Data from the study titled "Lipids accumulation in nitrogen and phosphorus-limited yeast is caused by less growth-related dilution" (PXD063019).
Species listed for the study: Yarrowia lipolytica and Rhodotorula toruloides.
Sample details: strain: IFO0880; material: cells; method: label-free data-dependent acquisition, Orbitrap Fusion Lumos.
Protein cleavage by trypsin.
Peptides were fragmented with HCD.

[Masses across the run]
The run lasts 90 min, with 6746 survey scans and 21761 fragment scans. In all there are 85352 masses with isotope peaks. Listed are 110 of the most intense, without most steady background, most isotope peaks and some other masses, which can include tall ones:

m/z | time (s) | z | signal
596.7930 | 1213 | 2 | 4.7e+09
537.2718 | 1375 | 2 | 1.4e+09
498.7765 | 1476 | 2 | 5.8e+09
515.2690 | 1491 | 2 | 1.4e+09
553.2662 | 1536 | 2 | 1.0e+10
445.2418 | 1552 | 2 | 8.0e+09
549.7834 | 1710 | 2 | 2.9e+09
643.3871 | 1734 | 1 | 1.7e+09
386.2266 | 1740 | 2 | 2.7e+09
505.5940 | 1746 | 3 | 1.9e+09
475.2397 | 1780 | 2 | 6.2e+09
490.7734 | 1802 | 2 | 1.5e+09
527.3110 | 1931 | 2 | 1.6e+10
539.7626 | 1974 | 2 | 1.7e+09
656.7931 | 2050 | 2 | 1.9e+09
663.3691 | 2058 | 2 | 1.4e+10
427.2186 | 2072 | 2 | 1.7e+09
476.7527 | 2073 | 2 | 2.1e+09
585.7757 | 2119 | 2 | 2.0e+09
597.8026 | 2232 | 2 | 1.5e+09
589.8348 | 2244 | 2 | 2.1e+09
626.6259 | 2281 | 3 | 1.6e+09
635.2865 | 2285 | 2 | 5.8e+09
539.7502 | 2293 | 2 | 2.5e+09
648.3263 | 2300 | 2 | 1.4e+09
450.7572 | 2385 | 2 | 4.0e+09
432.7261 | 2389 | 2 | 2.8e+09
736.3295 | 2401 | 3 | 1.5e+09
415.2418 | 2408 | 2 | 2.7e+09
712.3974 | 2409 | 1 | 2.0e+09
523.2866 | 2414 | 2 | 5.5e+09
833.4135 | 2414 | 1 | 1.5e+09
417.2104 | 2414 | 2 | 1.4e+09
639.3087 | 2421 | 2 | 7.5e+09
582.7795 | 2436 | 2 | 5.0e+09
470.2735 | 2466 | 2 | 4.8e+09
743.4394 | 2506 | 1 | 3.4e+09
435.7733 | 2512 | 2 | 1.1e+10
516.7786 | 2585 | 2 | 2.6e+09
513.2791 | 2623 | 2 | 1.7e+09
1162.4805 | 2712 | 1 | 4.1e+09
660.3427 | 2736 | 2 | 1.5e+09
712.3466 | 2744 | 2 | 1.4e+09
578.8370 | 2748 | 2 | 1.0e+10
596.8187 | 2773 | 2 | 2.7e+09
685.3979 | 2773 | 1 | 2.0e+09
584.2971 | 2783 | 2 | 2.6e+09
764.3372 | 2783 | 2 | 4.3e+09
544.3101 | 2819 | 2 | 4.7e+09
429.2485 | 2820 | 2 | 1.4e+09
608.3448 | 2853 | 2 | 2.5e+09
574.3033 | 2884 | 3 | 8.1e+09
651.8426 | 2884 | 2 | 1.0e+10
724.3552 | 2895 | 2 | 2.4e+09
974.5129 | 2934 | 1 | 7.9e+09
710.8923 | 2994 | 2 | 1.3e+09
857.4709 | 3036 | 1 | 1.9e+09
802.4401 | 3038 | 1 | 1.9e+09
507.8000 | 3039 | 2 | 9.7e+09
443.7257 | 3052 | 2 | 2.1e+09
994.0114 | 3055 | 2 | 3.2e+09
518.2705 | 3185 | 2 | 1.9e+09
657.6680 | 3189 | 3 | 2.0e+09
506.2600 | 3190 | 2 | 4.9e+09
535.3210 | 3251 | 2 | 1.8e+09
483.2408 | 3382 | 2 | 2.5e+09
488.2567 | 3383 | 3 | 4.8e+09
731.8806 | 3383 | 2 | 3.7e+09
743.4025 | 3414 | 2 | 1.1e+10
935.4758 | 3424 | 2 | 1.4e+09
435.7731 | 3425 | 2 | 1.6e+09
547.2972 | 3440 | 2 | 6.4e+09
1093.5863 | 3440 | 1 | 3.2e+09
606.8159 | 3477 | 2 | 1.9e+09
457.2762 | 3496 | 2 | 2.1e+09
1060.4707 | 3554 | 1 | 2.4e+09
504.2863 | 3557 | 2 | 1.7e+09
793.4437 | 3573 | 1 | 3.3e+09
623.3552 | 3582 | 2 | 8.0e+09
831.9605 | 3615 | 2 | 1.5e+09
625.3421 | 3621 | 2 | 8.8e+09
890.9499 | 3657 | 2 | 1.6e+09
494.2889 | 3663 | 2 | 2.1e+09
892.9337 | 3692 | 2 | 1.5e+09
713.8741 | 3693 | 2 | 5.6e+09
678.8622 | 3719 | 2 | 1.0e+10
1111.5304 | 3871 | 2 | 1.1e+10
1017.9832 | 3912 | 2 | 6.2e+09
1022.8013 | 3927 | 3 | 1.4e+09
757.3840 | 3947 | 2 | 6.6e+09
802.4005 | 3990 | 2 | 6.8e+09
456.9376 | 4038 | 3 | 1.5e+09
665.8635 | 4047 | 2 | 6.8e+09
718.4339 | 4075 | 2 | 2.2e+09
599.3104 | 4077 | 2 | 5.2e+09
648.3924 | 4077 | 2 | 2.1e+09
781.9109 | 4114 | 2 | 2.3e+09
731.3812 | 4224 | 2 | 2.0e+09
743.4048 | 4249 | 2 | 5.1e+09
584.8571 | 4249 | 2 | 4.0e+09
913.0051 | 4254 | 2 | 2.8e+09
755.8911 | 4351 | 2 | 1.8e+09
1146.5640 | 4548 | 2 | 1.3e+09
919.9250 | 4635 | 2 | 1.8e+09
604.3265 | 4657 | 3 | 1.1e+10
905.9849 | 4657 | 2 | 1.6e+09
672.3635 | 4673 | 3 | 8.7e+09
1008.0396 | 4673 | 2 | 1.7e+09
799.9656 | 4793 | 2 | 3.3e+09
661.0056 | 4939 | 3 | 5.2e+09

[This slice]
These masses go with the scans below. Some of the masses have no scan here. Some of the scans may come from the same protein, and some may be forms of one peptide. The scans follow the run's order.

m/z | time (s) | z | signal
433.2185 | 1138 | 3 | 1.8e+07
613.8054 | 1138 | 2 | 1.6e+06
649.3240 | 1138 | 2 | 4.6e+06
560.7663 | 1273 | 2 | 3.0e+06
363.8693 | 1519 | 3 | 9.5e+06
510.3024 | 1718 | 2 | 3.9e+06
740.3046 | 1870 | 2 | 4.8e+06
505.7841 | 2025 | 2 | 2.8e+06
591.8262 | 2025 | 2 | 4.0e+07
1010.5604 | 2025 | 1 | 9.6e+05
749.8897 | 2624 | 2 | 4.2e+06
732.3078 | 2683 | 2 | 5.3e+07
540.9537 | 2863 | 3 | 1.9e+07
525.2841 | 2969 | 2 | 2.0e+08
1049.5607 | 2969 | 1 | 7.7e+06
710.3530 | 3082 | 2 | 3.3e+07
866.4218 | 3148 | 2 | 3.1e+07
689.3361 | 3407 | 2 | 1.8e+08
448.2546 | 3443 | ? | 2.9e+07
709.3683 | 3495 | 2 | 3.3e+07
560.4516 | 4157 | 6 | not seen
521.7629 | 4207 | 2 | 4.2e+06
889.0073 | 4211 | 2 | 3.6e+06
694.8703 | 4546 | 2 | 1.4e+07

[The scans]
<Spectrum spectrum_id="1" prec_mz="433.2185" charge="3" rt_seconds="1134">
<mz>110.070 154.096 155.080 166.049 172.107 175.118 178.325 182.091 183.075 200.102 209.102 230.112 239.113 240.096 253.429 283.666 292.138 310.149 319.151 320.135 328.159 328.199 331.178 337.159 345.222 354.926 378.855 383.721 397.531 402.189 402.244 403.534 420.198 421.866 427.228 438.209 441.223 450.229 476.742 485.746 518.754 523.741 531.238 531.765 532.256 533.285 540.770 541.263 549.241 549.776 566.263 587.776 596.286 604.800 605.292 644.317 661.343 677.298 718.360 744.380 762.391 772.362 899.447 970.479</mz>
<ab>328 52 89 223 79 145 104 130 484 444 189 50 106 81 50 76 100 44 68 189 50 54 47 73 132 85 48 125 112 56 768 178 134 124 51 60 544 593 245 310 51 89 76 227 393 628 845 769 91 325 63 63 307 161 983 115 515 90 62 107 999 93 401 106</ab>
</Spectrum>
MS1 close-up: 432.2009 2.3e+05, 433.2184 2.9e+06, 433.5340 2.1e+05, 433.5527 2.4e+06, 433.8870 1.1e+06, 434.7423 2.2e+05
Assignment: AQQAHTQMGGLR
Confidence in the match: 99%
Could also be: nothing close
What each peak is: 110.070 is imm. H, 172.107 is a2, 175.118 is y1, 182.091 is b2-H2O, 183.075 is b2-NH3, 200.102 is b2, 209.102 is int. AH, 230.112 is int. TQ, 239.113 is int. HT, 310.149 is b3-H2O, 319.151 is b6 2+, 328.159 is b3, 328.199 is y3-NH3, 331.178 is y6 2+, 337.159 is int. QAH, 345.222 is y3, 402.244 is y4, 438.209 is int. QAHT, 441.223 is y8-H2O 2+, 450.229 is y8 2+, 476.742 is y9-H2O 2+, 485.746 is y9 2+, 533.285 is y5, 540.770 is y10-H2O 2+, 541.263 is y10-NH3 2+, 549.776 is y10 2+, 604.800 is y11-H2O 2+, 605.292 is y11-NH3 2+, 644.317 is y6-NH3, 661.343 is y6, 744.380 is y7-H2O, 762.391 is y7, 899.447 is y8, 970.479 is y9

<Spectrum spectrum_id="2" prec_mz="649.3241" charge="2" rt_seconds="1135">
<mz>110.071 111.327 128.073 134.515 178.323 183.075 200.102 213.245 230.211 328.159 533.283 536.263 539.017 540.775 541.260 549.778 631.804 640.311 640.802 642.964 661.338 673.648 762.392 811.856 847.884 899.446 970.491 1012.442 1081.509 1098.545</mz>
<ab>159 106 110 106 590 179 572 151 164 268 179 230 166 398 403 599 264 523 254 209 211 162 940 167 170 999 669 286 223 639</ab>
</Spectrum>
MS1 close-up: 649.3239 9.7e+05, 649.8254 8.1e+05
The same neutral mass as scan 1, at another charge and at about the same time. Shared peaks include scan 1's b2, b3, y5, y6, y7, y8, y9 and y10 2+.
Assignment: AQQAHTQMGGLR
Confidence in the match: 99%
Could also be: nothing close
What each peak is: 110.071 is imm. H, 183.075 is b2-NH3, 200.102 is b2, 328.159 is b3, 533.283 is y5, 536.263 is b5, 540.775 is y10-H2O 2+, 541.260 is y10-NH3 2+, 549.778 is y10 2+, 640.311 is precursor-H2O 2+, 640.802 is precursor-NH3 2+, 661.338 is y6, 762.392 is y7, 899.446 is y8, 970.491 is y9, 1081.509 is y10-NH3, 1098.545 is y10

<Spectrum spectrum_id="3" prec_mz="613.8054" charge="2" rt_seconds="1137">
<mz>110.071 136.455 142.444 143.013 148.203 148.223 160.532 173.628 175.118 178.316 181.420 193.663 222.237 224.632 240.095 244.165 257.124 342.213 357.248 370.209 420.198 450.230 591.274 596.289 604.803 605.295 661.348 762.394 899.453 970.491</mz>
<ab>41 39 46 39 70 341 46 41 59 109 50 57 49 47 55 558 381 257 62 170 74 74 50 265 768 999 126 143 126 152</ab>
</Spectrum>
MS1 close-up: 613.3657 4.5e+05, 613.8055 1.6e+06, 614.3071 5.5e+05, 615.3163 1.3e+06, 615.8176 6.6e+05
Relative to scan 2, the neutral mass is about 71.04 Da lighter. The two peak together, so the shorter may have broken off the longer in the ion source. The peaks in common include that scan's y6, y7, y8 and y9. Moved by the same mass: that scan's b3 to 257.124 (b2 here).
Assignment: QQAHTQMGGLR
Confidence in the match: 99%
Could also be: nothing close
What each peak is: 110.071 is imm. H, 175.118 is y1, 240.095 is b2-NH3, 257.124 is b2, 450.230 is y8 2+, 604.803 is precursor-H2O 2+, 605.295 is precursor-NH3 2+, 661.348 is y6, 762.394 is y7, 899.453 is y8, 970.491 is y9

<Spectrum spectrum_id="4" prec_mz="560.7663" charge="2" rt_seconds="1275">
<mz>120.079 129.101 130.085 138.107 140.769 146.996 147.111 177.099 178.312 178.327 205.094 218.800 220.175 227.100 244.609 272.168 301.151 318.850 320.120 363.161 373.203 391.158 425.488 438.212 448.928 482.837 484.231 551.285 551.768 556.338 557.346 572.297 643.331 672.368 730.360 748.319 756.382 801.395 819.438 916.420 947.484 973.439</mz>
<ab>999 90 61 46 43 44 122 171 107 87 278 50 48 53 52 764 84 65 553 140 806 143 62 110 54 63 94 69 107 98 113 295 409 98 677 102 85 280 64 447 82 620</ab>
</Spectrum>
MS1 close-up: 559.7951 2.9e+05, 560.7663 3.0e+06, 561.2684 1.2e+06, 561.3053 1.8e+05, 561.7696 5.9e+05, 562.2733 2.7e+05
Assignment: FGN[Deamidated]ASAAQPEK
Confidence in the match: 99%
Could also be: nothing close
What each peak is: 120.079 is imm. F, 129.101 is y1-H2O, 130.085 is y1-NH3, 147.111 is y1, 177.099 is a2, 205.094 is b2, 227.100 is int. PE, 320.120 is b3, 363.161 is a4, 373.203 is y3, 391.158 is b4, 484.231 is y4-NH3, 572.297 is y5, 643.331 is y6, 730.360 is y7, 748.319 is b8, 801.395 is y8, 916.420 is y9, 973.439 is y10

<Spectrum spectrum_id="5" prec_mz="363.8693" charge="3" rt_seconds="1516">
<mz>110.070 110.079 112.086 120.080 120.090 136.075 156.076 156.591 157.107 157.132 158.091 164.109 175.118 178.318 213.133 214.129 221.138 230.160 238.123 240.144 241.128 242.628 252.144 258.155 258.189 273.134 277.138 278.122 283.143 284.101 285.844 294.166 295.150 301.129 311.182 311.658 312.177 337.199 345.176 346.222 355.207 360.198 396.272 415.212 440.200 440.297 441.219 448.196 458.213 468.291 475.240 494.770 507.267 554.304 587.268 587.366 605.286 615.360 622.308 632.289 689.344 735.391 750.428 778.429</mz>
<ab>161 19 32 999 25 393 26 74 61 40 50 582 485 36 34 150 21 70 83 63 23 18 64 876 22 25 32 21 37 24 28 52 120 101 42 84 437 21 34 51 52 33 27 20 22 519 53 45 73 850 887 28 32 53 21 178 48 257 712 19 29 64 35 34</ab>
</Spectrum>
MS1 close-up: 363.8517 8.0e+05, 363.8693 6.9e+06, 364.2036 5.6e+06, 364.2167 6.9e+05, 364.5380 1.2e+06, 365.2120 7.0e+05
Assignment: RTPLFYHR
Confidence in the match: 99%
Could also be: nothing close
What each peak is: 110.070 is imm. H, 112.086 is imm. R-NH3, 120.080 is imm. F, 136.075 is imm. Y, 156.591 is y2 2+, 157.107 is y1-H2O, 158.091 is y1-NH3, 175.118 is y1, 230.160 is a2, 238.123 is y3 2+, 240.144 is b2-H2O, 241.128 is b2-NH3, 258.155 is b2, 273.134 is int. YH-CO, 294.166 is y2-H2O, 295.150 is y2-NH3, 301.129 is int. YH, 311.658 is y4 2+, 312.177 is y2, 337.199 is b3-H2O, 355.207 is b3, 440.297 is a4, 448.196 is int. FYH, 458.213 is y3-NH3, 468.291 is b4, 475.240 is y3, 587.366 is a5, 605.286 is y4-NH3, 615.360 is b5, 622.308 is y4, 735.391 is y5, 750.428 is a6, 778.429 is b6

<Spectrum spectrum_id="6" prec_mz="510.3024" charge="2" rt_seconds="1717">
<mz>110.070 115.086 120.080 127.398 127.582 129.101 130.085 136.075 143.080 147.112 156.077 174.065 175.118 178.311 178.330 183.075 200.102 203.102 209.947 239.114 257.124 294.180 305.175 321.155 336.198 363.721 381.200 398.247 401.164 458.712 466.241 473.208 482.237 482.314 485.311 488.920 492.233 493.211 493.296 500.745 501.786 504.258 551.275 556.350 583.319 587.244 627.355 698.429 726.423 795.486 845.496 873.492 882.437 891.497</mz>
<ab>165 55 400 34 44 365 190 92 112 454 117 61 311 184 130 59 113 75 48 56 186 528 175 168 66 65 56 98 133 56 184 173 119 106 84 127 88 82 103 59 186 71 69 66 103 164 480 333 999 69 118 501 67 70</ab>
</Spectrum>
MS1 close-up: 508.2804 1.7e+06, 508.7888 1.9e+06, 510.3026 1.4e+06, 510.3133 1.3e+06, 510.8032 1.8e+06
Assignment: unassigned

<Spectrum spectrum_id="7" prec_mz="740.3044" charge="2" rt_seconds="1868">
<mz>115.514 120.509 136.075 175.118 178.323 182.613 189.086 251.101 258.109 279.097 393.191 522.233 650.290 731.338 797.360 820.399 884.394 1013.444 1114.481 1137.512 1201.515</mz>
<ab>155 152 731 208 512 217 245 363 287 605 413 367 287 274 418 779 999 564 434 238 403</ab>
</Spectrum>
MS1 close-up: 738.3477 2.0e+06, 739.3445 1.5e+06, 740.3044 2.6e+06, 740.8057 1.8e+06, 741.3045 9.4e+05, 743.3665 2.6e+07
Assignment: YDSTESFQEAM[Oxidation]R
Confidence in the match: 99%
Could also be: nothing close
What each peak is: 136.075 is imm. Y, 175.118 is y1, 189.086 is int. ST, 251.101 is a2, 258.109 is int. QE, 279.097 is b2, 393.191 is y3, 522.233 is y4, 650.290 is y5, 797.360 is y6, 820.399 is y7-CH4SO, 884.394 is y7, 1114.481 is y9, 1137.512 is y10-CH4SO, 1201.515 is y10

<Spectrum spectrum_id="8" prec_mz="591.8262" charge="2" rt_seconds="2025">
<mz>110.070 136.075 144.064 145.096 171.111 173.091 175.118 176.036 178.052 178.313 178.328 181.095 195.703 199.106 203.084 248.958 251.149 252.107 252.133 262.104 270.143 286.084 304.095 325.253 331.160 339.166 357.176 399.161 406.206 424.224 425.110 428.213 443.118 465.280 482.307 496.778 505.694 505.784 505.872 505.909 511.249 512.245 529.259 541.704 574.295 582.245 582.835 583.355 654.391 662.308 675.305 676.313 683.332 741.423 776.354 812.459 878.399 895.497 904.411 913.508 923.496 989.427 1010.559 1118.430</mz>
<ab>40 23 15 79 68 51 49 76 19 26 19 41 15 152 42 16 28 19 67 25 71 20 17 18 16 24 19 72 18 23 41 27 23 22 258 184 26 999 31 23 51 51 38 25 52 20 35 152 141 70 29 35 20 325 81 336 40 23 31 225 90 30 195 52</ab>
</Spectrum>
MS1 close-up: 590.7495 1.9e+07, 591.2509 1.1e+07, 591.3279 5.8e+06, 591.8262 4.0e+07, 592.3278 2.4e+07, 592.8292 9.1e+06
Assignment: TAPTASATPPIR
Confidence in the match: 99%
Could also be: nothing close
What each peak is: 145.096 is a2, 171.111 is int. PT-CO, 173.091 is b2, 175.118 is y1, 181.095 is int. PT-H2O, 199.106 is int. PT, 252.133 is b3-H2O, 270.143 is b3, 331.160 is int. TASA, 357.176 is int. PTAS, 428.213 is int. PTASA, 465.280 is y4-NH3, 482.307 is y4, 496.778 is y10-H2O 2+, 505.784 is y10 2+, 511.249 is b6-H2O, 529.259 is b6, 583.355 is y5, 654.391 is y6, 683.332 is b8-H2O, 741.423 is y7, 812.459 is y8, 895.497 is y9-H2O, 913.508 is y9, 1010.559 is y10

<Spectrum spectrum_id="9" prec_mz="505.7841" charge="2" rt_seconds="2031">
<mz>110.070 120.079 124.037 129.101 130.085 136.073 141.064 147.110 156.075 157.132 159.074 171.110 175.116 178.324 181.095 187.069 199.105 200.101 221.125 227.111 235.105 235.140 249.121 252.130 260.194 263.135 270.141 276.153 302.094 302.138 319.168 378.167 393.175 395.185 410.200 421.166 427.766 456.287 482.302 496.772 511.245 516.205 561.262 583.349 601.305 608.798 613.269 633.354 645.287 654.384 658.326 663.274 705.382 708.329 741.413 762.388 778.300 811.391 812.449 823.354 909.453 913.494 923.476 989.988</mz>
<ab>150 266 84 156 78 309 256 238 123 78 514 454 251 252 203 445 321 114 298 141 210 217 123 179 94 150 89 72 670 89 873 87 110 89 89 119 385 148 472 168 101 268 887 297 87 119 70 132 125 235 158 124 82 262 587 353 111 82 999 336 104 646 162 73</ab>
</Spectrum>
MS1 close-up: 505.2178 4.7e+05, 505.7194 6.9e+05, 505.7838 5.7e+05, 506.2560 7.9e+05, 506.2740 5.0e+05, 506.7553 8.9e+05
Compared with scan 8, the neutral mass is about 172.08 Da lighter. The two peak together, so the shorter may have broken off the longer in the ion source. Recurring here: that scan's y1, y4, y5, y6, y7, y8 and y9.
Assignment: PTASATPPIR
Confidence in the match: 99%
Could also be: nothing close
What each peak is: 171.110 is a2, 175.116 is y1, 181.095 is b2-H2O, 199.105 is b2, 252.130 is b3-H2O, 270.141 is b3, 410.200 is b5-H2O, 482.302 is y4, 496.772 is precursor-H2O 2+, 511.245 is b6-H2O, 583.349 is y5, 654.384 is y6, 741.413 is y7, 812.449 is y8, 913.494 is y9

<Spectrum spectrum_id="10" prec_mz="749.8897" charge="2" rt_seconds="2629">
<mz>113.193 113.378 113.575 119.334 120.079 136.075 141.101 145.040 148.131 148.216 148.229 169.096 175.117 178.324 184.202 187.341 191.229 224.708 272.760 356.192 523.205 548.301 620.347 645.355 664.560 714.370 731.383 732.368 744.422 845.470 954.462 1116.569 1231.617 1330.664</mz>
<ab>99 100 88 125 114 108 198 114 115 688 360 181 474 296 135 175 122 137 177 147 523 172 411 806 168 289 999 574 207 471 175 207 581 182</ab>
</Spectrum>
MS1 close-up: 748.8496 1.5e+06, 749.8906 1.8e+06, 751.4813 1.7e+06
Assignment: APVDGDVTVPVSGGTK
Confidence in the match: 99%
Could also be: nothing close
What each peak is: 141.101 is a2, 169.096 is b2, 548.301 is y6, 645.355 is y7, 714.370 is y15 2+, 744.422 is y8, 845.470 is y9, 1231.617 is y13

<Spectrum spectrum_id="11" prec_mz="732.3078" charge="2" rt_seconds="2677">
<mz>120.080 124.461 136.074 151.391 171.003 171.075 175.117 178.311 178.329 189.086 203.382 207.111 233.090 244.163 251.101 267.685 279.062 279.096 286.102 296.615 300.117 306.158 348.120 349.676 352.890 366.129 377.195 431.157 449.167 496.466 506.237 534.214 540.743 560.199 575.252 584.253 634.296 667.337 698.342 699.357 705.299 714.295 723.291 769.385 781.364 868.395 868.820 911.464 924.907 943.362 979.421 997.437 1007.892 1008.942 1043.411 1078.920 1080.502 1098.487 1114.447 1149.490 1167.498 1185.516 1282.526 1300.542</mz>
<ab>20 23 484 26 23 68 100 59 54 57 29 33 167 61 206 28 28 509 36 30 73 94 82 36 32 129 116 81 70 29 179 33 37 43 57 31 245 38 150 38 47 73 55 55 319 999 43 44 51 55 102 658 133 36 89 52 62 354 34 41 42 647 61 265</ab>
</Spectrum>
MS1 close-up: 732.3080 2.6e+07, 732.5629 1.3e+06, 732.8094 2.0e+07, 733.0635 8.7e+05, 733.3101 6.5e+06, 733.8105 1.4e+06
Relative to scan 7, this peptide measures about 15.99 Da lighter. Shared peaks include that scan's b2 and y1. Moved by the same mass: scan 7's y3 to 377.195, y4 to 506.237, y5 to 634.296, y6 to 781.364, y7 to 868.395.
Assignment: YDSTESFQEAMR
Confidence in the match: 99%
Could also be: nothing close
What each peak is: 120.080 is imm. F, 136.074 is imm. Y, 171.075 is int. ST-H2O, 175.117 is y1, 189.086 is int. ST, 251.101 is a2, 279.096 is b2, 306.158 is y2, 348.120 is b3-H2O, 366.129 is b3, 377.195 is y3, 449.167 is b4-H2O, 506.237 is y4, 540.743 is y9-H2O 2+, 584.253 is y10-H2O 2+, 634.296 is y5, 781.364 is y6, 868.395 is y7, 979.421 is y8-H2O, 997.437 is y8, 1098.487 is y9, 1167.498 is y10-H2O, 1185.516 is y10, 1282.526 is y11-H2O, 1300.542 is y11

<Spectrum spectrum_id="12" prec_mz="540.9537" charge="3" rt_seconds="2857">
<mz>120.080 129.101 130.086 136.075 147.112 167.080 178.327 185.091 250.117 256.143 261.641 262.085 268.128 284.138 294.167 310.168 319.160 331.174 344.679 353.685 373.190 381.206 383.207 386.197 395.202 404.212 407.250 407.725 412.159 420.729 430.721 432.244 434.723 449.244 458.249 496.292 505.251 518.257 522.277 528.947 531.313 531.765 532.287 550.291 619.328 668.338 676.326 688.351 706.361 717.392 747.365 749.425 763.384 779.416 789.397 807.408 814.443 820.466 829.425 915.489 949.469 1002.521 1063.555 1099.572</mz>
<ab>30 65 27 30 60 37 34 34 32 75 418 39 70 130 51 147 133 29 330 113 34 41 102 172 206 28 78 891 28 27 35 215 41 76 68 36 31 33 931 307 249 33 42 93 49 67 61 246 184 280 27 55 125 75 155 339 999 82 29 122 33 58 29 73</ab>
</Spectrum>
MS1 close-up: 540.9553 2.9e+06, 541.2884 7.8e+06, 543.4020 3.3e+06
Assignment: RHLDPSTPWVIGDK
Confidence in the match: 99%
Could also be: nothing close
What each peak is: 129.101 is y1-H2O, 130.086 is y1-NH3, 147.112 is y1, 167.080 is int. PS-H2O, 185.091 is int. PS, 256.143 is int. PW-CO, 261.641 is b4 2+, 284.138 is int. PW, 294.167 is b2, 310.168 is b5 2+, 319.160 is y3, 344.679 is b6-H2O 2+, 353.685 is b6 2+, 383.207 is int. PWV, 395.202 is b7-H2O 2+, 404.212 is b7 2+, 407.250 is b3, 407.725 is y7 2+, 432.244 is y4, 449.244 is y8-H2O 2+, 458.249 is y8 2+, 496.292 is int. PWVI, 505.251 is b4-NH3, 522.277 is b4, 531.313 is y5, 550.291 is y10 2+, 619.328 is b5, 668.338 is int. PSTPWV, 688.351 is b6-H2O, 706.361 is b6, 717.392 is y6, 779.416 is a7, 789.397 is b7-H2O, 807.408 is b7, 814.443 is y7, 915.489 is y8, 1002.521 is y9, 1099.572 is y10

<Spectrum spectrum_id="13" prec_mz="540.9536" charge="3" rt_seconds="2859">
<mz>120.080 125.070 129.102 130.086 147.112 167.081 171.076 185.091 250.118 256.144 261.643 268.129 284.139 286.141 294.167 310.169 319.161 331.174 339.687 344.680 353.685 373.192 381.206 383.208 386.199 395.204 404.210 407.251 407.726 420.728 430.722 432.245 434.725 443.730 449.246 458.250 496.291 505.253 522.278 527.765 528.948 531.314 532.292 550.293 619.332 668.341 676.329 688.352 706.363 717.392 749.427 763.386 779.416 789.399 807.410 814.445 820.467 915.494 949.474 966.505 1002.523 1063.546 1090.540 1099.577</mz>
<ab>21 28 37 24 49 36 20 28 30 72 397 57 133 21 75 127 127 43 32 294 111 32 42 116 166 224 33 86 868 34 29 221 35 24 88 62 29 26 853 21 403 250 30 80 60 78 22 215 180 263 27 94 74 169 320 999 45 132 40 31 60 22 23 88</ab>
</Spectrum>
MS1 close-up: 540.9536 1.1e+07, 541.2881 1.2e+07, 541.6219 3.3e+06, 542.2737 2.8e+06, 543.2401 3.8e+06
Same precursor as scan 12 and at about the same time. Recurring here: scan 12's y6, y7, y7 2+, y8, y8 2+, y9, y10 and y10 2+.
Assignment: RHLDPSTPWVIGDK
Confidence in the match: 99%
Could also be: nothing close
What each peak is: 129.102 is y1-H2O, 130.086 is y1-NH3, 147.112 is y1, 167.081 is int. PS-H2O, 185.091 is int. PS, 256.144 is int. PW-CO, 261.643 is b4 2+, 268.129 is int. PST-H2O, 284.139 is int. PW, 286.141 is int. PST, 294.167 is b2, 310.169 is b5 2+, 319.161 is y3, 344.680 is b6-H2O 2+, 353.685 is b6 2+, 383.208 is int. PWV, 395.204 is b7-H2O 2+, 404.210 is b7 2+, 407.251 is b3, 407.726 is y7 2+, 432.245 is y4, 443.730 is b8-H2O 2+, 449.246 is y8-H2O 2+, 458.250 is y8 2+, 496.291 is int. PWVI, 505.253 is b4-NH3, 522.278 is b4, 531.314 is y5, 550.293 is y10 2+, 619.332 is b5, 668.341 is int. PSTPWV, 688.352 is b6-H2O, 706.363 is b6, 717.392 is y6, 779.416 is a7, 789.399 is b7-H2O, 807.410 is b7, 814.445 is y7, 915.494 is y8, 1002.523 is y9, 1090.540 is b9, 1099.577 is y10

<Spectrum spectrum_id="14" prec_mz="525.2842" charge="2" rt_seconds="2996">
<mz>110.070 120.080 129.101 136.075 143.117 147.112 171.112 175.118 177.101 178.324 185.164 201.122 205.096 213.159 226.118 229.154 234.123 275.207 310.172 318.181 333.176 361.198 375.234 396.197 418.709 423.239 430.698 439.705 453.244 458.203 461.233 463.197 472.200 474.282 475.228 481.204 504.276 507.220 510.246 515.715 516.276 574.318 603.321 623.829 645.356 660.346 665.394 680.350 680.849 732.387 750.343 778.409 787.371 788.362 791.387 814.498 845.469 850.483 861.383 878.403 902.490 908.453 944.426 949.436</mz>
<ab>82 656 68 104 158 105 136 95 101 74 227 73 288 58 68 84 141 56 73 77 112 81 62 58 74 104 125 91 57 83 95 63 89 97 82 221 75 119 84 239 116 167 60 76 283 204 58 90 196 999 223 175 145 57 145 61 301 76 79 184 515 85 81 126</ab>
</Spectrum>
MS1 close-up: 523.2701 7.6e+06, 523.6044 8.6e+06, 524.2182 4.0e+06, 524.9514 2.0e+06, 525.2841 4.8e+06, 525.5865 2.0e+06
Assignment: FGLSAIQGEK
Confidence in the match: 99%
Could also be: nothing close
What each peak is: 120.080 is imm. F, 129.101 is y1-H2O, 143.117 is int. GL-CO, 147.112 is y1, 171.112 is int. GL, 177.101 is a2, 201.122 is int. LS, 205.096 is b2, 318.181 is b3, 333.176 is y3, 423.239 is y8 2+, 461.233 is y4, 516.276 is precursor-H2O 2+, 574.318 is y5, 645.356 is y6, 732.387 is y7, 845.469 is y8, 902.490 is y9

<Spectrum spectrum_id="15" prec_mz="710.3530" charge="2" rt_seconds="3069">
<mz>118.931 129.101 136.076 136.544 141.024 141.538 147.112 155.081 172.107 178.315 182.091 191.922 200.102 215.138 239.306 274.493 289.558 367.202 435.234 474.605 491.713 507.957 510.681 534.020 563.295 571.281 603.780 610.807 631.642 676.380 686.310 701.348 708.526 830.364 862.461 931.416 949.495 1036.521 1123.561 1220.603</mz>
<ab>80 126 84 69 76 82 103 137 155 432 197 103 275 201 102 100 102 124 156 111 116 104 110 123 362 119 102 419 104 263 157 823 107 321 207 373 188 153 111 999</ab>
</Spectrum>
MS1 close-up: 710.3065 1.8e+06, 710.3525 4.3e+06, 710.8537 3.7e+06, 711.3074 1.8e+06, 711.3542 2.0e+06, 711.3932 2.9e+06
Assignment: QAPSSSWIGAPYR
Confidence in the match: 99%
Could also be: nothing close
What each peak is: 136.076 is imm. Y, 172.107 is a2, 182.091 is b2-H2O, 200.102 is b2, 435.234 is y3, 563.295 is y5, 610.807 is y11 2+, 676.380 is y6, 701.348 is precursor-H2O 2+, 862.461 is y7, 949.495 is y8, 1036.521 is y9, 1123.561 is y10, 1220.603 is y11

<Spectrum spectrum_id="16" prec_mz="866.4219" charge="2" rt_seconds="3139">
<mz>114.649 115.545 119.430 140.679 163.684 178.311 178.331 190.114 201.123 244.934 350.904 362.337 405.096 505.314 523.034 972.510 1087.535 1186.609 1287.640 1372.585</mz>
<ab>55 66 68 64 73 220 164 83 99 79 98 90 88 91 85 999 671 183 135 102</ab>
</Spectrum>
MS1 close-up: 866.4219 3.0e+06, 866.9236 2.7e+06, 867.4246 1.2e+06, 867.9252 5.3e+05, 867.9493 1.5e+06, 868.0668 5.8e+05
Assignment: ISDETVDPSSVNEALR
Confidence in the match: 90%
Could also be: nothing close
What each peak is: 201.123 is b2, 972.510 is y9, 1087.535 is y10, 1186.609 is y11, 1287.640 is y12

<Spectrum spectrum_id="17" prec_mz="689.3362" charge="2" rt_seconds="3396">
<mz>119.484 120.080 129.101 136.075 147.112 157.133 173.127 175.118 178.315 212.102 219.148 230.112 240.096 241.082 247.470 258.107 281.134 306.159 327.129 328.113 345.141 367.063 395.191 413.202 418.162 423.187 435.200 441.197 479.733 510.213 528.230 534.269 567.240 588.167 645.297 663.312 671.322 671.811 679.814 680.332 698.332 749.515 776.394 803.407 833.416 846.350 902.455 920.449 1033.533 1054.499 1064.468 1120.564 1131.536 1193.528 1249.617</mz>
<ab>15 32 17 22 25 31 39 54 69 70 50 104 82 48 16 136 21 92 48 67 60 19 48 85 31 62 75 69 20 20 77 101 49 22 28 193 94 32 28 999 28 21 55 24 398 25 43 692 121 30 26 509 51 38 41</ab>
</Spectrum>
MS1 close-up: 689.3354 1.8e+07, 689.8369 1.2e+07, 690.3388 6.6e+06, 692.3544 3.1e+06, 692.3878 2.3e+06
Assignment: QESLSGLEVEMR
Confidence in the match: 99%
Could also be: nothing close
What each peak is: 175.118 is y1, 230.112 is a2, 240.096 is b2-H2O, 241.082 is b2-NH3, 258.107 is b2, 306.159 is y2, 327.129 is b3-H2O, 328.113 is b3-NH3, 345.141 is b3, 435.200 is y3, 441.197 is b4-NH3, 528.230 is b5-NH3, 534.269 is y4, 645.297 is y5-H2O, 663.312 is y5, 680.332 is precursor-H2O 2+, 698.332 is b7-NH3, 776.394 is y6, 833.416 is y7, 920.449 is y8, 1033.533 is y9, 1054.499 is b10-H2O, 1120.564 is y10, 1249.617 is y11

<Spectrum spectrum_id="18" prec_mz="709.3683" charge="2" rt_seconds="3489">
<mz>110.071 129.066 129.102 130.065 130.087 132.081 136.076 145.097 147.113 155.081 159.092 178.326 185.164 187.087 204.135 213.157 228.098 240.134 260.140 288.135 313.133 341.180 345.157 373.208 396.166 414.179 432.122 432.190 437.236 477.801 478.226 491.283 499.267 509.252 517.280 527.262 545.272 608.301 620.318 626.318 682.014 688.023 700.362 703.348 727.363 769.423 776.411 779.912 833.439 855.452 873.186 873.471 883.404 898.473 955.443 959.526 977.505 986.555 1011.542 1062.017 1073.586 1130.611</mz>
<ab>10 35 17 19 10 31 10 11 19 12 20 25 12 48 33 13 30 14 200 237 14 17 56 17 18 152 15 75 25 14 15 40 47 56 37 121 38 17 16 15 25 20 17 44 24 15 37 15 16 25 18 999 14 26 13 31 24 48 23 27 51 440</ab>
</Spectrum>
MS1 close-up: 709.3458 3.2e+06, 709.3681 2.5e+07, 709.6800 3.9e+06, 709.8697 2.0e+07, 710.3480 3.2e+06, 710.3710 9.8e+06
Assignment: TWGSIPGVEGSVTK
Confidence in the match: 99%
Could also be: nothing close
What each peak is: 129.102 is y1-H2O, 130.087 is y1-NH3, 147.113 is y1, 155.081 is int. PG, 159.092 is imm. W, 260.140 is a2, 288.135 is b2, 345.157 is b3, 414.179 is b4-H2O, 432.190 is b4, 437.236 is y9 2+, 491.283 is y5, 517.280 is a5, 527.262 is b5-H2O, 545.272 is b5, 700.362 is precursor-H2O 2+, 776.411 is y8, 855.452 is y9-H2O, 873.471 is y9, 986.555 is y10, 1073.586 is y11, 1130.611 is y12

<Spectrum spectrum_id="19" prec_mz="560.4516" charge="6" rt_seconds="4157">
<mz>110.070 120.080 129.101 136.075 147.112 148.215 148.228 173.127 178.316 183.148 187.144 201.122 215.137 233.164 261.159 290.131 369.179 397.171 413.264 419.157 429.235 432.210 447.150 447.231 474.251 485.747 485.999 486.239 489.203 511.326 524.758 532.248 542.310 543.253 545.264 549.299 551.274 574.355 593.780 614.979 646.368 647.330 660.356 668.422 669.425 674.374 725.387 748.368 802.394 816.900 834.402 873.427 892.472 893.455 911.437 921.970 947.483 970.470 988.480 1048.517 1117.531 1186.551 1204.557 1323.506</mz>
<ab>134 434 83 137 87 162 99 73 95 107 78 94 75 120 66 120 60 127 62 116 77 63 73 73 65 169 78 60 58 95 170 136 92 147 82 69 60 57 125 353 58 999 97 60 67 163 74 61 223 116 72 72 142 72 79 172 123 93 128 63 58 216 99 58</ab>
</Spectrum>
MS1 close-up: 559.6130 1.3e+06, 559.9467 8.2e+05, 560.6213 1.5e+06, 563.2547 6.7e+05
Assignment: FLLQHESDFSVLPPLGPHGVHHADLYGSGTK at M+2
Confidence in the match: 90%
Could also be: nothing close
What each peak is: 110.070 is imm. H, 120.080 is imm. F, 129.101 is y1-H2O, 136.075 is imm. Y, 147.112 is y1, 233.164 is a2, 261.159 is b2, 432.210 is y5-NH3, 447.231 is y9-H2O 2+, 524.758 is y10 2+, 593.780 is b10-H2O 2+, 614.979 is y18 3+, 647.330 is y19 3+, 725.387 is y7, 748.368 is b13-H2O 2+, 816.900 is y16 2+, 873.427 is y17 2+, 911.437 is y9, 921.970 is y18 2+, 970.470 is b8, 1048.517 is y10, 1117.531 is b9, 1186.551 is b10-H2O, 1204.557 is b10

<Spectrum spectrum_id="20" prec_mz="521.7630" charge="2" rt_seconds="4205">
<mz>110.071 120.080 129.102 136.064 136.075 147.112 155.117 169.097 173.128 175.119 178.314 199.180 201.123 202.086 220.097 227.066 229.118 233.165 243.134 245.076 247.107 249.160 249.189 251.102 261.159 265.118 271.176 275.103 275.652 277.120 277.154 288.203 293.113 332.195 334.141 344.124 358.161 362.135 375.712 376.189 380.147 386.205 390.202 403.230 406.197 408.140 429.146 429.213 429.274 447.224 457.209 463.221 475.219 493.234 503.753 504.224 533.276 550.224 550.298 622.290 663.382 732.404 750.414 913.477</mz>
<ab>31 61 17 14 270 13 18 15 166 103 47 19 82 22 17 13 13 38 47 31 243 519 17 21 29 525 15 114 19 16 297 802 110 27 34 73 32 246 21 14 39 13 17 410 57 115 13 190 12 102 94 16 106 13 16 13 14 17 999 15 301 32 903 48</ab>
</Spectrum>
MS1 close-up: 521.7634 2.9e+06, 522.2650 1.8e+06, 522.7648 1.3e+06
Assignment: EYSLFDIR
Confidence in the match: 99%
Could also be: nothing close
What each peak is: 120.080 is imm. F, 136.075 is imm. Y, 173.128 is int. SL-CO, 175.119 is y1, 201.123 is int. SL, 229.118 is int. DI, 233.165 is int. LF-CO, 251.102 is int. YS, 261.159 is int. LF, 265.118 is a2, 271.176 is y2-NH3, 275.103 is b2-H2O, 275.652 is y4 2+, 288.203 is y2, 293.113 is b2, 332.195 is y5 2+, 362.135 is b3-H2O, 375.712 is y6 2+, 376.189 is int. LFD, 380.147 is b3, 386.205 is y3-NH3, 403.230 is y3, 463.221 is int. SLFD, 475.219 is b4-H2O, 493.234 is b4, 533.276 is y4-NH3, 550.298 is y4, 622.290 is b5-H2O, 663.382 is y5, 732.404 is y6-H2O, 750.414 is y6, 913.477 is y7

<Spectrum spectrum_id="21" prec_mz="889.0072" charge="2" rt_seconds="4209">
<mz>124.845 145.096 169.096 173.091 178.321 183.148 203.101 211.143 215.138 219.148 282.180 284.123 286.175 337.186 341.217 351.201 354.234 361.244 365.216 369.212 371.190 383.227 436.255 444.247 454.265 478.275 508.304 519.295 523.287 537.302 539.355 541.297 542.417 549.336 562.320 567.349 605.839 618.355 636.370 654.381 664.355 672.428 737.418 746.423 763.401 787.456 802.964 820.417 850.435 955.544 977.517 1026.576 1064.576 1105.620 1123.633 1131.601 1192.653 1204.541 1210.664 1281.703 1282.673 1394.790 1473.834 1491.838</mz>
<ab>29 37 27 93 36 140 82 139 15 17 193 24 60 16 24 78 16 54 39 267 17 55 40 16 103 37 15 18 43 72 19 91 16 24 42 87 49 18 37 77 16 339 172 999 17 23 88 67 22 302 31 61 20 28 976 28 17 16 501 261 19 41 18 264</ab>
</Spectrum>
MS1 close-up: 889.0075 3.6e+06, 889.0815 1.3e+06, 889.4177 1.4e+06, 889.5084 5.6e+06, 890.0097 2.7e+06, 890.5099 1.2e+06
Assignment: TAIPLASPAPADPTITIK
Confidence in the match: 99%
Could also be: nothing close
What each peak is: 145.096 is a2, 169.096 is int. PA, 173.091 is b2, 183.148 is int. IP-CO, 211.143 is int. IP, 215.138 is int. TI, 282.180 is int. AIP, 284.123 is int. PAD, 286.175 is b3, 337.186 is int. PAPA, 361.244 is y3, 365.216 is b4-H2O, 369.212 is int. PLAS, 383.227 is b4, 478.275 is y9 2+, 537.302 is int. PLASPA, 539.355 is a6, 549.336 is b6-H2O, 562.320 is y11 2+, 567.349 is b6, 605.839 is y12 2+, 636.370 is b7-H2O, 654.381 is b7, 672.428 is y6, 737.418 is y15-H2O 2+, 746.423 is y15 2+, 787.456 is y7, 802.964 is y16 2+, 955.544 is y9, 1026.576 is y10, 1105.620 is y11-H2O, 1123.633 is y11, 1192.653 is y12-H2O, 1210.664 is y12, 1281.703 is y13, 1394.790 is y14, 1473.834 is y15-H2O, 1491.838 is y15

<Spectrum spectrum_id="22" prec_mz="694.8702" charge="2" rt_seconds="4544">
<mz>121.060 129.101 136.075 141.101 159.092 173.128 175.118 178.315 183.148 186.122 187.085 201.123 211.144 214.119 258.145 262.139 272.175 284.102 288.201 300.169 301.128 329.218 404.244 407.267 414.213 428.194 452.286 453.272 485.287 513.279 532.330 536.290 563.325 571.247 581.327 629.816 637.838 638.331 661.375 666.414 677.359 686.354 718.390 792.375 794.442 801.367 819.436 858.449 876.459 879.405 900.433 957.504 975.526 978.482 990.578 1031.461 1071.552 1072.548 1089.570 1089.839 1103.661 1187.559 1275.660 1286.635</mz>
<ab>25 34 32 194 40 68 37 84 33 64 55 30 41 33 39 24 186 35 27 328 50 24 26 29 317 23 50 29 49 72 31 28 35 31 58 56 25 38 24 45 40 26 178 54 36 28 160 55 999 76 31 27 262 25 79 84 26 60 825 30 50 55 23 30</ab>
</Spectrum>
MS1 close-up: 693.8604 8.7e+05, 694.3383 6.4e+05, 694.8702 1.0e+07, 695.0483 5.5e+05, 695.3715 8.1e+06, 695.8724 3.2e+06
Assignment: LWNVGTGEMLLR
Confidence in the match: 99%
Could also be: nothing close
What each peak is: 159.092 is imm. W, 175.118 is y1, 186.122 is int. NV-CO, 214.119 is int. NV, 258.145 is int. VGT, 272.175 is a2, 288.201 is y2, 300.169 is b2, 301.128 is int. WN, 414.213 is b3, 485.287 is a4, 513.279 is b4, 532.330 is y4, 536.290 is y10-H2O 2+, 629.816 is y11-NH3 2+, 638.331 is y11 2+, 661.375 is y5, 686.354 is precursor-NH3 2+, 718.390 is y6, 819.436 is y7, 858.449 is y8-H2O, 876.459 is y8, 957.504 is y9-H2O, 975.526 is y9, 1071.552 is y10-H2O, 1072.548 is y10-NH3, 1089.570 is y10, 1275.660 is y11

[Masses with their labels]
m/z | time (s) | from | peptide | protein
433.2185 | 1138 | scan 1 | AQQAHTQMGGLR | BY PROTMAP: gi|647394793|emb|CDR36027.1| RHTO0S01e12574g1_1 [Rhodosporidium toruloides] (A0A0K3C9X5)
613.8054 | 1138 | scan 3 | QQAHTQMGGLR | BY PROTMAP: gi|647394793|emb|CDR36027.1| RHTO0S01e12574g1_1 [Rhodosporidium toruloides] (A0A0K3C9X5)
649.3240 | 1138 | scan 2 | AQQAHTQMGGLR | BY PROTMAP: gi|647394793|emb|CDR36027.1| RHTO0S01e12574g1_1 [Rhodosporidium toruloides] (A0A0K3C9X5)
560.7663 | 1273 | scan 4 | FGN[Deamidated]ASAAQPEK | BY PROTMAP: gi|472586485|gb|EMS24004.1| DNA-binding SAP domain containing protein [Rhodosporidium toruloides NP11] gi|647397889|emb|CDR41281.1| RHTO0S06e00276g1_1 [Rhodosporidium toruloides] (A0A0K3C7Z6)
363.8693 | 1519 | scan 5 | RTPLFYHR | BY PROTMAP: gi|647394793|emb|CDR36027.1| RHTO0S01e12574g1_1 [Rhodosporidium toruloides] (A0A0K3C9X5)
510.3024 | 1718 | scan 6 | not assigned | -
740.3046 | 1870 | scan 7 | YDSTESFQEAM[Oxidation]R | BY PROTMAP: gi|647394793|emb|CDR36027.1| RHTO0S01e12574g1_1 [Rhodosporidium toruloides] (A0A0K3C9X5)
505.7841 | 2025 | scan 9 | PTASATPPIR | Coronin (A0A0K3CBL6)
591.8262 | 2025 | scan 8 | TAPTASATPPIR | Coronin (A0A0K3CBL6)
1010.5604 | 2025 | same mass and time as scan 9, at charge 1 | PTASATPPIR | Coronin (A0A0K3CBL6)
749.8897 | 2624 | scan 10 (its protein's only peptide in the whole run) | APVDGDVTVPVSGGTK | BY PROTMAP: gi|647400084|emb|CDR45189.1| RHTO0S10e06480g1_1 [Rhodosporidium toruloides] (A0A0K3CEK7) (rests on one peptide)
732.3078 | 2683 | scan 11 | YDSTESFQEAMR | BY PROTMAP: gi|647394793|emb|CDR36027.1| RHTO0S01e12574g1_1 [Rhodosporidium toruloides] (A0A0K3C9X5)
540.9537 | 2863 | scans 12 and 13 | RHLDPSTPWVIGDK | Coronin (A0A0K3CBL6)
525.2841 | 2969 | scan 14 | FGLSAIQGEK | BY PROTMAP: gi|472586485|gb|EMS24004.1| DNA-binding SAP domain containing protein [Rhodosporidium toruloides NP11] gi|647397889|emb|CDR41281.1| RHTO0S06e00276g1_1 [Rhodosporidium toruloides] (A0A0K3C7Z6)
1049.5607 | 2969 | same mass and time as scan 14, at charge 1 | FGLSAIQGEK | BY PROTMAP: gi|472586485|gb|EMS24004.1| DNA-binding SAP domain containing protein [Rhodosporidium toruloides NP11] gi|647397889|emb|CDR41281.1| RHTO0S06e00276g1_1 [Rhodosporidium toruloides] (A0A0K3C7Z6)
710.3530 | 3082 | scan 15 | QAPSSSWIGAPYR | BY PROTMAP: gi|647394793|emb|CDR36027.1| RHTO0S01e12574g1_1 [Rhodosporidium toruloides] (A0A0K3C9X5)
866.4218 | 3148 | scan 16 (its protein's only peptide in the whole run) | ISDETVDPSSVNEALR | Ubiquitin carboxyl-terminal hydrolase 16 (A0A511KFZ0) (rests on one peptide)
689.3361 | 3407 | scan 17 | QESLSGLEVEMR | Coronin (A0A0K3CBL6)
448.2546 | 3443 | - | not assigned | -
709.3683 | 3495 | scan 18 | TWGSIPGVEGSVTK | BY PROTMAP: gi|647394793|emb|CDR36027.1| RHTO0S01e12574g1_1 [Rhodosporidium toruloides] (A0A0K3C9X5)
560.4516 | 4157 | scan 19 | FLLQHESDFSVLPPLGPHGVHHADLYGSGTK at M+2 | BY PROTMAP: gi|647394793|emb|CDR36027.1| RHTO0S01e12574g1_1 [Rhodosporidium toruloides] (A0A0K3C9X5)
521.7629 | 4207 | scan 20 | EYSLFDIR | Coronin (A0A0K3CBL6)
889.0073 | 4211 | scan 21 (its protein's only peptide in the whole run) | TAIPLASPAPADPTITIK | NudC domain-containing protein 1 (A0A0K3CE39) (rests on one peptide)
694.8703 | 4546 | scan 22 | LWNVGTGEMLLR | Coronin (A0A0K3CBL6)

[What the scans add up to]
- Scans 1, 2, 3, 5, 7, 11, 15, 18 and 19: 7 peptides of BY PROTMAP: gi|647394793|emb|CDR36027.1| RHTO0S01e12574g1_1 [Rhodosporidium toruloides] (FGENESH: predicted gene_2.345, A0A0K3C9X5). These scans cover residues 439-451, 552-594, 843-854, 895-908 and 1095-1102 of its 1321 residues.
- Scans 4 and 14: 2 peptides of BY PROTMAP: gi|472586485|gb|EMS24004.1| DNA-binding SAP domain containing protein [Rhodosporidium toruloides NP11] gi|647397889|emb|CDR41281.1| RHTO0S06e00276g1_1 [Rhodosporidium toruloides] (FGENESH: predicted gene_2.8, A0A0K3C7Z6). These scans cover residues 141-150 and 263-273 of its 284 residues.
- Scans 8, 9, 12, 13, 17, 20 and 22: 6 peptides of Coronin (FGENESH: predicted gene_3.247, A0A0K3CBL6). These scans cover residues 150-161, 506-513, 656-669, 800-811 and 982-993 of its 1709 residues.